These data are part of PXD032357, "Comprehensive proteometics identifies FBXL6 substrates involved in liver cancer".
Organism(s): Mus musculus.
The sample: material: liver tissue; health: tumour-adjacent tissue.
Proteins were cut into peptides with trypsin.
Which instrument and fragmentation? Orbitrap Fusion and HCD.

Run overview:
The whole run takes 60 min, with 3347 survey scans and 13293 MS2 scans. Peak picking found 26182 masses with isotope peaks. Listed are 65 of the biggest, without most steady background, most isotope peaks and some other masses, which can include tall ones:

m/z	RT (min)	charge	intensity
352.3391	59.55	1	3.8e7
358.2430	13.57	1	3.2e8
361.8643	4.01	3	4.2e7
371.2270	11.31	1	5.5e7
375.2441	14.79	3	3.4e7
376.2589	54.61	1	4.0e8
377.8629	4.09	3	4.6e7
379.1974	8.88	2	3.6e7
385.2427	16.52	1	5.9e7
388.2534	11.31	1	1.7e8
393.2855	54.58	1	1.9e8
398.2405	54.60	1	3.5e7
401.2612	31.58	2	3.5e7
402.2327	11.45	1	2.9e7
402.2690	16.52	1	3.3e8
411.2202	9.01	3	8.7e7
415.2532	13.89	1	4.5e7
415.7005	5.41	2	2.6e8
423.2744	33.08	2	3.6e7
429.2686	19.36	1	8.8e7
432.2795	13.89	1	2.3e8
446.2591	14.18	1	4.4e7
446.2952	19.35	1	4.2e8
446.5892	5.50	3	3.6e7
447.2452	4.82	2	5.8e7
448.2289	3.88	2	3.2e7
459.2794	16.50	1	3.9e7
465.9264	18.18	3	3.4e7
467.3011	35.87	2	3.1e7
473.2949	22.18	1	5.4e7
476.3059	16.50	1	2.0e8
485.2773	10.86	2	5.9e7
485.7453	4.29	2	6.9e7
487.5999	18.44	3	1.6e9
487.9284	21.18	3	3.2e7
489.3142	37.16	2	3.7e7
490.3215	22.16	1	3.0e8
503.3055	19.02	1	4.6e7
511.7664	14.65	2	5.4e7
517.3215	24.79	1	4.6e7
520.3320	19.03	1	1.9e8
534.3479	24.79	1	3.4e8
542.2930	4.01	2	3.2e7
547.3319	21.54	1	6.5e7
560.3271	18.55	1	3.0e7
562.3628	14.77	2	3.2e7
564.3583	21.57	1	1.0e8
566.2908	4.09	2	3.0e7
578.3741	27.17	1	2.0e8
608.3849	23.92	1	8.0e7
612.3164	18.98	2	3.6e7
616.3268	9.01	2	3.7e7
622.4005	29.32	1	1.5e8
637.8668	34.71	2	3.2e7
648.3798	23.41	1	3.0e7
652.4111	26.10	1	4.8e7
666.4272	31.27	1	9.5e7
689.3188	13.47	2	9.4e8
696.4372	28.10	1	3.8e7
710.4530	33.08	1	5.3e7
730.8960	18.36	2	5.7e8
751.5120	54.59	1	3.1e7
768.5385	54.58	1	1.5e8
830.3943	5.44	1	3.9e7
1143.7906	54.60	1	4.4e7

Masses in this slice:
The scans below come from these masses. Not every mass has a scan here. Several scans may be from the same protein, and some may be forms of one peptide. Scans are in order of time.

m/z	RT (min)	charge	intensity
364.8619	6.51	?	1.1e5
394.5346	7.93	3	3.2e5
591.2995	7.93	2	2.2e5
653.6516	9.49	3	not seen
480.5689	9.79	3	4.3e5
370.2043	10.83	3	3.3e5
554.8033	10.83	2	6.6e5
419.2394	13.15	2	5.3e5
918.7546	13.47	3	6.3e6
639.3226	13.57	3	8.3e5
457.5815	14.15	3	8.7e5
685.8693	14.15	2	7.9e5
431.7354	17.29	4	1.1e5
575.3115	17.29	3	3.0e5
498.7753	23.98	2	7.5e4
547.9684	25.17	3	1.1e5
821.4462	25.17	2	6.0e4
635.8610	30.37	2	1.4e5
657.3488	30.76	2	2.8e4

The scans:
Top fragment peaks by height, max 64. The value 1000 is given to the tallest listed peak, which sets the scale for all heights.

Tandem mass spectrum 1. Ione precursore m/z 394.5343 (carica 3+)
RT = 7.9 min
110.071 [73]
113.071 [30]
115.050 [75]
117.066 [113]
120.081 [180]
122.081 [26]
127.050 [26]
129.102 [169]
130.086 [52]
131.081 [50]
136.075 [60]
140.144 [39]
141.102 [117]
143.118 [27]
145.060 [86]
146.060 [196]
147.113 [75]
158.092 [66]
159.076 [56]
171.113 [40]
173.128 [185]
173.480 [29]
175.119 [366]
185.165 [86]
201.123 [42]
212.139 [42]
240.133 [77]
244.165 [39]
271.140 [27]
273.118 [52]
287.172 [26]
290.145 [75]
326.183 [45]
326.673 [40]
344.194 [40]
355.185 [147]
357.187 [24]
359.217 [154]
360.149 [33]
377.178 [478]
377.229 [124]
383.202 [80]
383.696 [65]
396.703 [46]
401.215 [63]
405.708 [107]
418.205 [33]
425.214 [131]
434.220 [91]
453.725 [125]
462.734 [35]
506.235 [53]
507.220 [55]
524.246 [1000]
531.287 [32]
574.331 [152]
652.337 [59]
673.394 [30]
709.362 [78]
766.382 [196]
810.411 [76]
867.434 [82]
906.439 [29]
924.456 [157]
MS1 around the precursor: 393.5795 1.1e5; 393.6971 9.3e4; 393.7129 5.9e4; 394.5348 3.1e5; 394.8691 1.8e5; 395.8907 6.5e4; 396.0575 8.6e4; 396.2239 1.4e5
Ion assignments: 175.119: y1 | 290.145: y2 | 377.178: y3 | 524.246: y4 | 766.382: y5 | 383.696: y5^2+ | 867.434: y6 | 434.220: y6^2+ | 924.456: y7 | 462.734: y7^2+ | 145.060: b2 | 158.092: y1-NH3 | 273.118: y2-NH3 | 360.149: y3-NH3 | 506.235: y4-H2O | 507.220: y4-NH3 | 425.214: y6-H2O^2+ | 906.439: y7-H2O | 453.725: y7-H2O^2+ | 127.050: b2-H2O | 240.133: b3-H2O | 117.066: a2 | 131.081: internal GT-CO | 143.118: internal IG-CO | 159.076: internal GT | 171.113: internal IG | 173.128: internal SI-CO | 201.123: internal SI | 326.183: internal TK[+114.0429]-H2O | 344.194: internal TK[+114.0429] | 383.202: internal GTK[+114.0429]-H2O | 401.215: internal GTK[+114.0429] | 120.081: F immonium
Candidates:
* GSIGTK[+114.0429]FSDR, very high, 99%
Source protein: Sterol carrier protein 2 (Scp2, P32020)

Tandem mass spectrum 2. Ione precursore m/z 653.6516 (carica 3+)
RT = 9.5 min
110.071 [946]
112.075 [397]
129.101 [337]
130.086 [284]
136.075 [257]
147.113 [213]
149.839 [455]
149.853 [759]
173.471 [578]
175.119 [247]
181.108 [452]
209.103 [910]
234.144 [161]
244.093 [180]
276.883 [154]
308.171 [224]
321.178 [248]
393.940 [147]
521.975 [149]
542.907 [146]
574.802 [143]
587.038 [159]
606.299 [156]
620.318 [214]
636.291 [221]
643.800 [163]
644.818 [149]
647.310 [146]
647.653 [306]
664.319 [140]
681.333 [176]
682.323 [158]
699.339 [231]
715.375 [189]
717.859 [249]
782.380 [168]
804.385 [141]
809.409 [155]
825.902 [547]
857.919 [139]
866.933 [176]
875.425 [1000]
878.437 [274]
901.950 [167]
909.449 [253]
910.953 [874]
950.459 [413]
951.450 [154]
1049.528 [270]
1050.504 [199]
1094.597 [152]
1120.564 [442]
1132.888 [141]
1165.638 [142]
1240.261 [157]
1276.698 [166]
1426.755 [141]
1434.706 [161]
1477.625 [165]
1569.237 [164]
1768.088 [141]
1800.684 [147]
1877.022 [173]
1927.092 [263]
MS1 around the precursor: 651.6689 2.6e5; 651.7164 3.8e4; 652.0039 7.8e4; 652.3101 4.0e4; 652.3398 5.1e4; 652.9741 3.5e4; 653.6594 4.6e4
Ion assignments: -
Candidates: no reliable match

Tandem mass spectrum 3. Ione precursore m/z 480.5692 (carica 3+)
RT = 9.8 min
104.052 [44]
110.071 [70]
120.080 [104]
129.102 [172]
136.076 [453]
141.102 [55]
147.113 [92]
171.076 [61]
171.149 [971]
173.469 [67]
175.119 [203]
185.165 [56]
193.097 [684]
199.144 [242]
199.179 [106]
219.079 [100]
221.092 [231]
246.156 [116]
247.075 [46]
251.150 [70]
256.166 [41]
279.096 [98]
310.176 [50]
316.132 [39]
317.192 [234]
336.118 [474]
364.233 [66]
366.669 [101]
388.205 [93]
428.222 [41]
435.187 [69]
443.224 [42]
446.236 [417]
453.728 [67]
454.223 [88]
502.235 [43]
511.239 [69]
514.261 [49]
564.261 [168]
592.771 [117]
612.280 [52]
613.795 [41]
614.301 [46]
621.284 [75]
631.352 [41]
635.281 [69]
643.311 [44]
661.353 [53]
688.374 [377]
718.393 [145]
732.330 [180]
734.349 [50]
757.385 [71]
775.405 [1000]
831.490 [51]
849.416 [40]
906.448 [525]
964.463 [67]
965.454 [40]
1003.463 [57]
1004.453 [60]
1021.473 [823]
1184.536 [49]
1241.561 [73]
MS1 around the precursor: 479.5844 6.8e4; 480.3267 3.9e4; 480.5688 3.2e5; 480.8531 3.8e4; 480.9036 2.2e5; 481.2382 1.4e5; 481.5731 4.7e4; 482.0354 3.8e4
Ion assignments: 175.119: y1 | 246.156: y2 | 317.192: y3 | 446.236: y4 | 688.374: y5 | 775.405: y6 | 388.205: y6^2+ | 906.448: y7 | 453.728: y7^2+ | 1021.473: y8 | 511.239: y8^2+ | 1184.536: y9 | 592.771: y9^2+ | 1241.561: y10 | 621.284: y10^2+ | 199.144: b2 | 256.166: b3 | 428.222: y4-H2O | 1003.463: y8-H2O | 1004.453: y8-NH3 | 502.235: y8-H2O^2+ | 612.280: y10-H2O^2+ | 171.149: a2 | 193.097: internal GY-CO | 219.079: internal MS | 221.092: internal GY | 247.075: internal DM | 279.096: internal YD | 336.118: internal GYD | 435.187: internal VGYD | 443.224: internal K[+114.0429]EA | 514.261: internal K[+114.0429]EAA | 104.052: M immonium | 136.076: Y immonium
Candidates:
* VVGYDMSK[+114.0429]EAAR, very high, 99%
Source protein: Sterol carrier protein 2 (Scp2, P32020)

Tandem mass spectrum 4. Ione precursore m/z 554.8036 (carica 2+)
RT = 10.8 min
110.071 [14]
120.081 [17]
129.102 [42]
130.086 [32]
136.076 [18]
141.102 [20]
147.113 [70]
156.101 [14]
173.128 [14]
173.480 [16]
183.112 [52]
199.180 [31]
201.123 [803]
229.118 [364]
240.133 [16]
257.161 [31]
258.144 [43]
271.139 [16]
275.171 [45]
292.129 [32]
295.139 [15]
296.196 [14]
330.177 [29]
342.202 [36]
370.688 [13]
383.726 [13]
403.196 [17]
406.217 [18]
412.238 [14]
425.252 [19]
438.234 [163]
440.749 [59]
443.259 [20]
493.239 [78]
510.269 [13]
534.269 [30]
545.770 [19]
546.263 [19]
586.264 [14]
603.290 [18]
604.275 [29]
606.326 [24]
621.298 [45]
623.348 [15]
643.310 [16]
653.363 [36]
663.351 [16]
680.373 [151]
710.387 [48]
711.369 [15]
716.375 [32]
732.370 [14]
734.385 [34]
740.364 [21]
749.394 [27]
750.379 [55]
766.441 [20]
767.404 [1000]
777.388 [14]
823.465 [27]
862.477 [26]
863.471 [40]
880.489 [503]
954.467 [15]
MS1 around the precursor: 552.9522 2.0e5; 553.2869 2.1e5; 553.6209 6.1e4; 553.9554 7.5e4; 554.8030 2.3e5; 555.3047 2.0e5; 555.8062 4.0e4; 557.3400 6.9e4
Ion assignments: 147.113: y1 | 275.171: y2 | 438.234: y3 | 680.373: y4 | 767.404: y5 | 880.489: y6 | 440.749: y6^2+ | 229.118: b2 | 342.202: b3 | 129.102: y1-H2O | 130.086: y1-NH3 | 257.161: y2-H2O | 258.144: y2-NH3 | 663.351: y4-NH3 | 749.394: y5-H2O | 750.379: y5-NH3 | 862.477: y6-H2O | 653.363: b5-H2O | 201.123: a2 | 292.129: internal YQ | 330.177: internal SK[+114.0429] | 425.252: internal ISK[+114.0429]-H2O | 443.259: internal ISK[+114.0429] | 493.239: internal SK[+114.0429]Y | 534.269: internal K[+114.0429]YQ | 606.326: internal ISK[+114.0429]Y | 621.298: internal SK[+114.0429]YQ | 136.076: Y immonium
Candidates:
* DLISK[+114.0429]YQK, very high, 99%
Source protein: Delta(3,5)-Delta(2,4)-dienoyl-CoA isomerase, mitochondrial (Ech1, O35459)

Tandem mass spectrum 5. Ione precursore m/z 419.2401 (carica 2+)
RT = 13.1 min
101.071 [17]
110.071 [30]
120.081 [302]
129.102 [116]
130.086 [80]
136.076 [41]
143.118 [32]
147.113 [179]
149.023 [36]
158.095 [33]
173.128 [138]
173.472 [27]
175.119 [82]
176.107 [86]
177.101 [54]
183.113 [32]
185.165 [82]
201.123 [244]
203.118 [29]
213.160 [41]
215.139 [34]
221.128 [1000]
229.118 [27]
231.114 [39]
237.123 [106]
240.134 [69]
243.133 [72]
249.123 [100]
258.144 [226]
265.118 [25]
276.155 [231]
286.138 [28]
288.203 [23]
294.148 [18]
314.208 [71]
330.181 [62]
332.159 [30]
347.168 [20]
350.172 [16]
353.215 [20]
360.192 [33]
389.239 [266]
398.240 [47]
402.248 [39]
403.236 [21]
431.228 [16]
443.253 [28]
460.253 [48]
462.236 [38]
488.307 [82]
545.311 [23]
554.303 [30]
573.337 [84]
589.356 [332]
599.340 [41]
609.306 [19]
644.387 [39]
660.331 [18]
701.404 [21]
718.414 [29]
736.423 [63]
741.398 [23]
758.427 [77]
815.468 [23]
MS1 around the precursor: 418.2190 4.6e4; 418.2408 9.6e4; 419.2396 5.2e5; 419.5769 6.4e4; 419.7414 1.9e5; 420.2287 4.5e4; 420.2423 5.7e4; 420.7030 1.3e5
Ion assignments: 147.113: y1 | 276.155: y2 | 389.239: y3 | 488.307: y4 | 589.356: y5 | 736.423: y6 | 249.123: b2 | 350.172: b3 | 129.102: y1-H2O | 130.086: y1-NH3 | 258.144: y2-H2O | 718.414: y6-H2O | 231.114: b2-H2O | 332.159: b3-H2O | 431.228: b4-H2O | 221.128: a2 | 173.128: internal TV-CO | 183.113: internal TV-H2O | 185.165: internal VI-CO | 201.123: internal TV | 213.160: internal VI | 215.139: internal IE-CO | 243.133: internal IE | 314.208: internal TVI | 443.253: internal TVIE | 120.081: F immonium
Candidates:
* TFTVIEK, very high, 99%
Source protein: Delta(3,5)-Delta(2,4)-dienoyl-CoA isomerase, mitochondrial (Ech1, O35459)

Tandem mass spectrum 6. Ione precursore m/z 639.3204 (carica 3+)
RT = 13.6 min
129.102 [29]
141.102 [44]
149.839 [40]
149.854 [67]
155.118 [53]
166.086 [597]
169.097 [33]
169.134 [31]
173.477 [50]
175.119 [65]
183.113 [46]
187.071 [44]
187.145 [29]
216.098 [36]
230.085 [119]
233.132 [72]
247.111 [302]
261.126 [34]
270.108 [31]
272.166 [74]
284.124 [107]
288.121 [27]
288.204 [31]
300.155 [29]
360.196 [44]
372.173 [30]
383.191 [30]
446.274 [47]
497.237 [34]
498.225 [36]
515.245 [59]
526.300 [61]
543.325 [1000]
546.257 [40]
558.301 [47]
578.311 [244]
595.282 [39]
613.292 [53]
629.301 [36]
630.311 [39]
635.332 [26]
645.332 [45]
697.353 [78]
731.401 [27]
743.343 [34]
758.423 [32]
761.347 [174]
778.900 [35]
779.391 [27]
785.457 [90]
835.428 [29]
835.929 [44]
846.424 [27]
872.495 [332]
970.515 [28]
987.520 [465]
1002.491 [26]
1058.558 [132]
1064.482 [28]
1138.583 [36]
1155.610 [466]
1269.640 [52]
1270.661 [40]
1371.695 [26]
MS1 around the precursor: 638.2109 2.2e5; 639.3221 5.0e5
Ion assignments: 175.119: y1 | 288.204: y2 | 446.274: y4 | 543.325: y5 | 272.166: y5^2+ | 785.457: y6 | 872.495: y7 | 987.520: y8 | 1058.558: y9 | 1155.610: y10 | 578.311: y10^2+ | 1269.640: y11 | 635.332: y11^2+ | 835.428: y15^2+ | 247.111: b2 | 360.196: b3 | 546.257: b5 | 761.347: b7 | 526.300: y5-NH3 | 1138.583: y10-NH3 | 183.113: b2-CH4SO | 629.301: b6-H2O | 697.353: b7-CH4SO | 743.343: b7-H2O | 141.102: internal PA-CO | 169.097: internal PA | 187.071: internal GE | 216.098: internal TN | 233.132: internal M[+15.9949]L-CO | 261.126: internal M[+15.9949]L | 270.108: internal GET-H2O | 284.124: internal PAD | 288.121: internal GET | 300.155: internal LGE | 613.292: internal PADSK[+114.0429] | 835.929: y15^2+ 13C
Candidates:
* VM[+15.9949]LGETNPADSK[+114.0429]PGTIR, very high, 99%
Source protein: Nucleoside diphosphate kinase (Nme1nme2, E9PZF0) (or a close relative)

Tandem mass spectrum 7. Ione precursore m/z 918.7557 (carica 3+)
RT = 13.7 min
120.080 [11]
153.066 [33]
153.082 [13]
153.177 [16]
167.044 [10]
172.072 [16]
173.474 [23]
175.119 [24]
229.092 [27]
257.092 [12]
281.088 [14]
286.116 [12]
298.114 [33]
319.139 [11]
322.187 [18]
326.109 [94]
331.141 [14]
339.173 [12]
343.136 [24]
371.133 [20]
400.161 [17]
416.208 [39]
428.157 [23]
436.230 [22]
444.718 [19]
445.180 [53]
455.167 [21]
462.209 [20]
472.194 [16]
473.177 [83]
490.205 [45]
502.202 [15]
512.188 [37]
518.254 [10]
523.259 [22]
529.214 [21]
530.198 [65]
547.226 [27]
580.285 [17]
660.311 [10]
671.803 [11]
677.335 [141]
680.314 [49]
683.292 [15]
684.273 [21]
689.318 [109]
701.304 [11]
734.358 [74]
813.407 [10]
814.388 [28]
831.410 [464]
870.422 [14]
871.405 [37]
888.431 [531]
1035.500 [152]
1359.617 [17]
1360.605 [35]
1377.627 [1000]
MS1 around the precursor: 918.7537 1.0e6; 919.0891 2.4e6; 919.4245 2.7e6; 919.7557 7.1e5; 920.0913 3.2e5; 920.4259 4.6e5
Ion assignments: -
Candidates: unassigned

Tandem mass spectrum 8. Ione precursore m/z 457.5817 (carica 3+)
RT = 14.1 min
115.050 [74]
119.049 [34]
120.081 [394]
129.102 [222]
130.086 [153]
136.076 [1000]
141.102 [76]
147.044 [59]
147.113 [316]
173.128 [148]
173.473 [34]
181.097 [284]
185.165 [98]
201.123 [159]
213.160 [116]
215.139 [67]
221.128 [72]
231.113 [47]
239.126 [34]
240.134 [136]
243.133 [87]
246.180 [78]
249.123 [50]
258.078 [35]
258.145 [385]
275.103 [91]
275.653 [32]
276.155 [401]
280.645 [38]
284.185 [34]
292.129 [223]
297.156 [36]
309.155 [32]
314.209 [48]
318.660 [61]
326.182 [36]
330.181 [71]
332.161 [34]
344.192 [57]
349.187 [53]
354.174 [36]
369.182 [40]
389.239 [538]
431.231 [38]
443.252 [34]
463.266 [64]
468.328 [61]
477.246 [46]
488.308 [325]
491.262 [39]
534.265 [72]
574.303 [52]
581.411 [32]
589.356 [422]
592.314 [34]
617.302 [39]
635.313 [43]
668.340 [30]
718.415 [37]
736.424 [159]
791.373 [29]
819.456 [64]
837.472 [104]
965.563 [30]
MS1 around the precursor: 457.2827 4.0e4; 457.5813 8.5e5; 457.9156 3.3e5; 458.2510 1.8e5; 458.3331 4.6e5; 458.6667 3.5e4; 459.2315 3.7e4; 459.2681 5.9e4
Against scan 5, the neutral mass is about 533.26 Da heavier. Recurring here: that scan's y1, y2, y3, y4, y5 and y6.
Ion assignments: 147.113: y1 | 276.155: y2 | 389.239: y3 | 488.308: y4 | 589.356: y5 | 736.424: y6 | 837.472: y7 | 292.129: b2 | 534.265: b3 | 635.313: b4 | 129.102: y1-H2O | 130.086: y1-NH3 | 258.145: y2-H2O | 718.415: y6-H2O | 819.456: y7-H2O | 275.103: b2-NH3 | 617.302: b4-H2O | 309.155: b4-H2O^2+ | 173.128: internal TV-CO | 185.165: internal VI-CO | 201.123: internal TV | 213.160: internal VI | 215.139: internal IE-CO | 221.128: internal TF-CO | 231.113: internal TF-H2O | 243.133: internal IE | 249.123: internal TF | 314.209: internal TVI | 326.182: internal K[+114.0429]T-H2O | 344.192: internal K[+114.0429]T | 443.252: internal TVIE | 491.262: internal K[+114.0429]TF | 120.081: F immonium | 136.076: Y immonium
Candidates:
* YQK[+114.0429]TFTVIEK, very high, 99%
Source protein: Delta(3,5)-Delta(2,4)-dienoyl-CoA isomerase, mitochondrial (Ech1, O35459)

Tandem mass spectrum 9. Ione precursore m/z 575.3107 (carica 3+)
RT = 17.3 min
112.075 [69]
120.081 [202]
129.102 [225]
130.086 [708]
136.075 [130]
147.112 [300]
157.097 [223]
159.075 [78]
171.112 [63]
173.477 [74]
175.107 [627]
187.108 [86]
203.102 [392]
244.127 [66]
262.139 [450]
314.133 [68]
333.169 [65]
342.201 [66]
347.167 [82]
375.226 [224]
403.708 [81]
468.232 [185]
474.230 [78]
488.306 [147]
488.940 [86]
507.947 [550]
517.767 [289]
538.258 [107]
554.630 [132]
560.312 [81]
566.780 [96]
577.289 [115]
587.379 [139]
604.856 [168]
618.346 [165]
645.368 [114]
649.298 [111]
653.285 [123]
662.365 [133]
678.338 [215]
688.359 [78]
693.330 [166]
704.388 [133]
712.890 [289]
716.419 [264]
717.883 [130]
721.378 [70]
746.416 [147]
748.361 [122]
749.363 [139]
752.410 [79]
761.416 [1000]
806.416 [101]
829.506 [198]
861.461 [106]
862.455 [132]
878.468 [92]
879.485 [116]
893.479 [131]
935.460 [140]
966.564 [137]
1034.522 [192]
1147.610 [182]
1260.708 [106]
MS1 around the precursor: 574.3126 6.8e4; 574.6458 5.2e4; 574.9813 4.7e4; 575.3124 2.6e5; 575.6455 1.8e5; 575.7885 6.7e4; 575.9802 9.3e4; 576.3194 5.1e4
Ion assignments: 147.112: y1 | 262.139: y2 | 375.226: y3 | 488.306: y4 | 587.379: y5 | 716.419: y6 | 829.506: y7 | 966.564: y8 | 604.856: y9^2+ | 662.365: y10^2+ | 712.890: y11^2+ | 761.416: y12^2+ | 507.947: y12^3+ | 203.102: b2 | 129.102: y1-H2O | 130.086: y1-NH3 | 244.127: y2-H2O | 752.410: y12-H2O^2+ | 175.107: a2 | 314.133: internal PTD | 342.201: internal IEV | 693.330: internal PTDK[+114.0429]H | 806.416: internal PTDK[+114.0429]HI
Candidates:
* TTPTDK[+114.0429]HIEVLIDK, very high, 99%
Source protein: Sterol carrier protein 2 (Scp2, P32020)

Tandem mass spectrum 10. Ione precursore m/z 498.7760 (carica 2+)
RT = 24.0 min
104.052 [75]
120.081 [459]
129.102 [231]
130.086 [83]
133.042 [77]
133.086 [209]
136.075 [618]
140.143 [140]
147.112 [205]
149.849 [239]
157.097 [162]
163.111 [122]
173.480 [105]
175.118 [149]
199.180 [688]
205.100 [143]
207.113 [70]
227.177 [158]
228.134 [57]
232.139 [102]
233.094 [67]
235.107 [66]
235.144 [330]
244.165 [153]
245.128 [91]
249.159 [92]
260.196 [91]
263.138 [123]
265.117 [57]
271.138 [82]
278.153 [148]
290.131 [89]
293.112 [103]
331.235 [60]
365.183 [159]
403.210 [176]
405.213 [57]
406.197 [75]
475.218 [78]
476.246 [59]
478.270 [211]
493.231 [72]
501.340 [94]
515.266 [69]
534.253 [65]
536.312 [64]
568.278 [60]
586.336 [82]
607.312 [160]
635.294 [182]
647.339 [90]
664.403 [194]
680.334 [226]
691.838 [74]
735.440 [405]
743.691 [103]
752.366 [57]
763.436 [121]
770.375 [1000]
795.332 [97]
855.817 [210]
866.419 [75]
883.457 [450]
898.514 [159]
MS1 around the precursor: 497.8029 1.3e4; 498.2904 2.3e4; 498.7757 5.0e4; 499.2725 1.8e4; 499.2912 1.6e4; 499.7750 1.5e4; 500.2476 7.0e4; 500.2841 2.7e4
Ion assignments: 147.112: y1 | 278.153: y2 | 365.183: y3 | 478.270: y4 | 607.312: y5 | 770.375: y6 | 883.457: y7 | 227.177: b2 | 129.102: y1-H2O | 130.086: y1-NH3 | 752.366: y6-H2O | 199.180: a2 | 406.197: internal LYE | 493.231: internal YELS | 104.052: M immonium | 136.075: Y immonium
Candidates:
* ILYELSMK, very high, 99%
Source protein: Peroxisomal sarcosine oxidase (Pipox, Q9D826)
Probable co-eluting peptide: VYAYGLALK (2+), giving 260.196: y2 | 263.138: b2 | 331.235: y3 | 501.340: y5 | 664.403: y6 | 735.440: y7

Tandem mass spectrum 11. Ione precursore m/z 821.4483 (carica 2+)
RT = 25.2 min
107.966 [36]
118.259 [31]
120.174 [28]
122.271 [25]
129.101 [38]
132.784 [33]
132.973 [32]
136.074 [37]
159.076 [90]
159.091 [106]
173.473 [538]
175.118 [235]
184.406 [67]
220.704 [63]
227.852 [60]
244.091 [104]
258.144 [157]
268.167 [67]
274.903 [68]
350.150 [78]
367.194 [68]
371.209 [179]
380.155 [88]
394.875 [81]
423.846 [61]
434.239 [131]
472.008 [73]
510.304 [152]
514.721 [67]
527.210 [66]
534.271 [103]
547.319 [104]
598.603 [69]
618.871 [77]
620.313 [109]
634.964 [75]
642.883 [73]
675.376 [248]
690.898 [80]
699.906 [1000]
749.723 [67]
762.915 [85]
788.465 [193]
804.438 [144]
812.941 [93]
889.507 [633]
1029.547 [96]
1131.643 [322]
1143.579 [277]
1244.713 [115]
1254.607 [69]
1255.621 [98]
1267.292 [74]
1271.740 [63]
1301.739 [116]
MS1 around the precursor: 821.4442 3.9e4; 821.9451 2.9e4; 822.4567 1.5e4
Ion assignments: 175.118: y1 | 547.319: y5 | 675.376: y6 | 788.465: y7 | 889.507: y8 | 1131.643: y9 | 1244.713: y10 | 1301.739: y11 | 699.906: y12^2+ | 244.091: b2 | 690.898: y12-H2O^2+ | 380.155: b4-H2O | 812.941: precursor-NH3^2+ | 268.167: internal PGL | 510.304: internal PGLK[+114.0429]
Candidates:
* ENPGLK[+114.0429]TIQATLSR, very high, 99%
Source protein: Peroxisomal sarcosine oxidase (Pipox, Q9D826)

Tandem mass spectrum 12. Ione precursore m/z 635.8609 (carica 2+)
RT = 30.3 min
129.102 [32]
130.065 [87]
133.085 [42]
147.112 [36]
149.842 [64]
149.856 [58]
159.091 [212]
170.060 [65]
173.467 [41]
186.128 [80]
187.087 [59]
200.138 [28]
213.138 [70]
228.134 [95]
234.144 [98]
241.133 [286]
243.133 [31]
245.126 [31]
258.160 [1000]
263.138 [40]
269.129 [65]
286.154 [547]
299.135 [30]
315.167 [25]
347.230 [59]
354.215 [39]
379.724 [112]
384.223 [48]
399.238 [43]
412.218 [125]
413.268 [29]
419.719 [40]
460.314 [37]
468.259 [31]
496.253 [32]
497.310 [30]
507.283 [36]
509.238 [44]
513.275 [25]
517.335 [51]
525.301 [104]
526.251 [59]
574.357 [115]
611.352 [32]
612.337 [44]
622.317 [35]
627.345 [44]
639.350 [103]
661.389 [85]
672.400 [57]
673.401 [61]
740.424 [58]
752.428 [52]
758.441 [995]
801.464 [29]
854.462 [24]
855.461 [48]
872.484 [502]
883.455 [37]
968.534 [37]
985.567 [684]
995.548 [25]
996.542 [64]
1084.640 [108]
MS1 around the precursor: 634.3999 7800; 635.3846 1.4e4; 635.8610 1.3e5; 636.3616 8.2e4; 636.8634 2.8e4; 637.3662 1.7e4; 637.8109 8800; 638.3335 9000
Ion assignments: 147.112: y1 | 234.144: y2 | 347.230: y3 | 460.314: y4 | 517.335: y5 | 574.357: y6 | 661.389: y7 | 758.441: y8 | 379.724: y8^2+ | 872.484: y9 | 985.567: y10 | 1084.640: y11 | 286.154: b2 | 399.238: b3 | 129.102: y1-H2O | 740.424: y8-H2O | 855.461: y9-NH3 | 968.534: y10-NH3 | 496.253: b4-NH3 | 258.160: a2 | 627.345: precursor-NH3^2+ | 200.138: internal IN-CO | 228.134: internal IN | 299.135: internal NPS | 315.167: internal SGGL | 412.218: internal INPS | 525.301: internal PSGGLI | 159.091: W immonium
Candidates:
* WVINPSGGLISK, very high, 99%
Source protein: Sterol carrier protein 2 (Scp2, P32020)

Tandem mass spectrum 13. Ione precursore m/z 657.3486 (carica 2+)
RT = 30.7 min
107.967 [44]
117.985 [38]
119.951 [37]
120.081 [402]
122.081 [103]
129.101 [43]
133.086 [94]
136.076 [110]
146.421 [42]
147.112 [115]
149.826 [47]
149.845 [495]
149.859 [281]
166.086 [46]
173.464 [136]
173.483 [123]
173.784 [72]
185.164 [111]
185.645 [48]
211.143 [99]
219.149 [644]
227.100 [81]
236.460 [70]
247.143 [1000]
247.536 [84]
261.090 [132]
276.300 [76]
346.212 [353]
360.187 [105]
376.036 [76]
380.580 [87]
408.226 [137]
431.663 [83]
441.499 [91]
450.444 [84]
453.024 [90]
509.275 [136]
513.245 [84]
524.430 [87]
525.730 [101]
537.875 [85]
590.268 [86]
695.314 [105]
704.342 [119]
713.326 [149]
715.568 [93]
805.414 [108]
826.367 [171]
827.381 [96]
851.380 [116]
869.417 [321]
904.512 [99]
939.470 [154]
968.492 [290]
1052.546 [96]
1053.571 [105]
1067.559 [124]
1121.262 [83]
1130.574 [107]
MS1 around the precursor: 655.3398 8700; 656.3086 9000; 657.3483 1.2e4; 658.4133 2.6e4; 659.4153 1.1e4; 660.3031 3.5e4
Ion assignments: 166.086: y1 | 408.226: y2 | 509.275: y3 | 713.326: y5 | 869.417: y7 | 968.492: y8 | 1067.559: y9 | 247.143: b2 | 346.212: b3 | 805.414: b8 | 695.314: y5-H2O | 219.149: a2 | 120.081: F immonium
Candidates:
* VFVVGVGM[+15.9949]TK[+114.0429]F, very high, 99%
Source protein: Sterol carrier protein 2 (Scp2, P32020)

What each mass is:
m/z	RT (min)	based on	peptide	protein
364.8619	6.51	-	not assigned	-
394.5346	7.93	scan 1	GSIGTK[+114.0429]FSDR	Scp2
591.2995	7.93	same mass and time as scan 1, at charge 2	GSIGTK[+114.0429]FSDR	Scp2
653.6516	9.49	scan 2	not assigned	-
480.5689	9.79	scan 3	VVGYDMSK[+114.0429]EAAR	Scp2
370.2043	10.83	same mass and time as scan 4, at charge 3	DLISK[+114.0429]YQK	Ech1
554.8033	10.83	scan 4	DLISK[+114.0429]YQK	Ech1
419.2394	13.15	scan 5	TFTVIEK	Ech1
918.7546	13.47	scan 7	not assigned	-
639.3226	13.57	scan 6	VM[+15.9949]LGETNPADSK[+114.0429]PGTIR	Nme1nme2 (or a close relative)
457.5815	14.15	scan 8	YQK[+114.0429]TFTVIEK	Ech1
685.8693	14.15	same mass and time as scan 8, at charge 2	YQK[+114.0429]TFTVIEK	Ech1
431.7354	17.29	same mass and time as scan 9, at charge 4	TTPTDK[+114.0429]HIEVLIDK	Scp2
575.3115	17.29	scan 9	TTPTDK[+114.0429]HIEVLIDK	Scp2
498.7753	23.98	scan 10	ILYELSMK	Pipox
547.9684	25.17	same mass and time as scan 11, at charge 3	ENPGLK[+114.0429]TIQATLSR	Pipox
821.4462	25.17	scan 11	ENPGLK[+114.0429]TIQATLSR	Pipox
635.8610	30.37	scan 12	WVINPSGGLISK	Scp2
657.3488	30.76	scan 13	VFVVGVGM[+15.9949]TK[+114.0429]F	Scp2

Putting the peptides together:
- Scans 1, 3, 9, 12 and 13: 5 peptides of Sterol carrier protein 2 (Scp2, P32020). These scans cover residues 14-24, 127-150, 275-286 and 342-353 of its 547 residues.
- Scans 4, 5 and 8: 3 peptides of Delta(3,5)-Delta(2,4)-dienoyl-CoA isomerase, mitochondrial (Ech1, O35459). These scans cover residues 143-157 of its 327 residues.
- Scans 10 and 11: 2 peptides of Peroxisomal sarcosine oxidase (Pipox, Q9D826). These scans cover residues 99-112 and 360-367 of its 390 residues.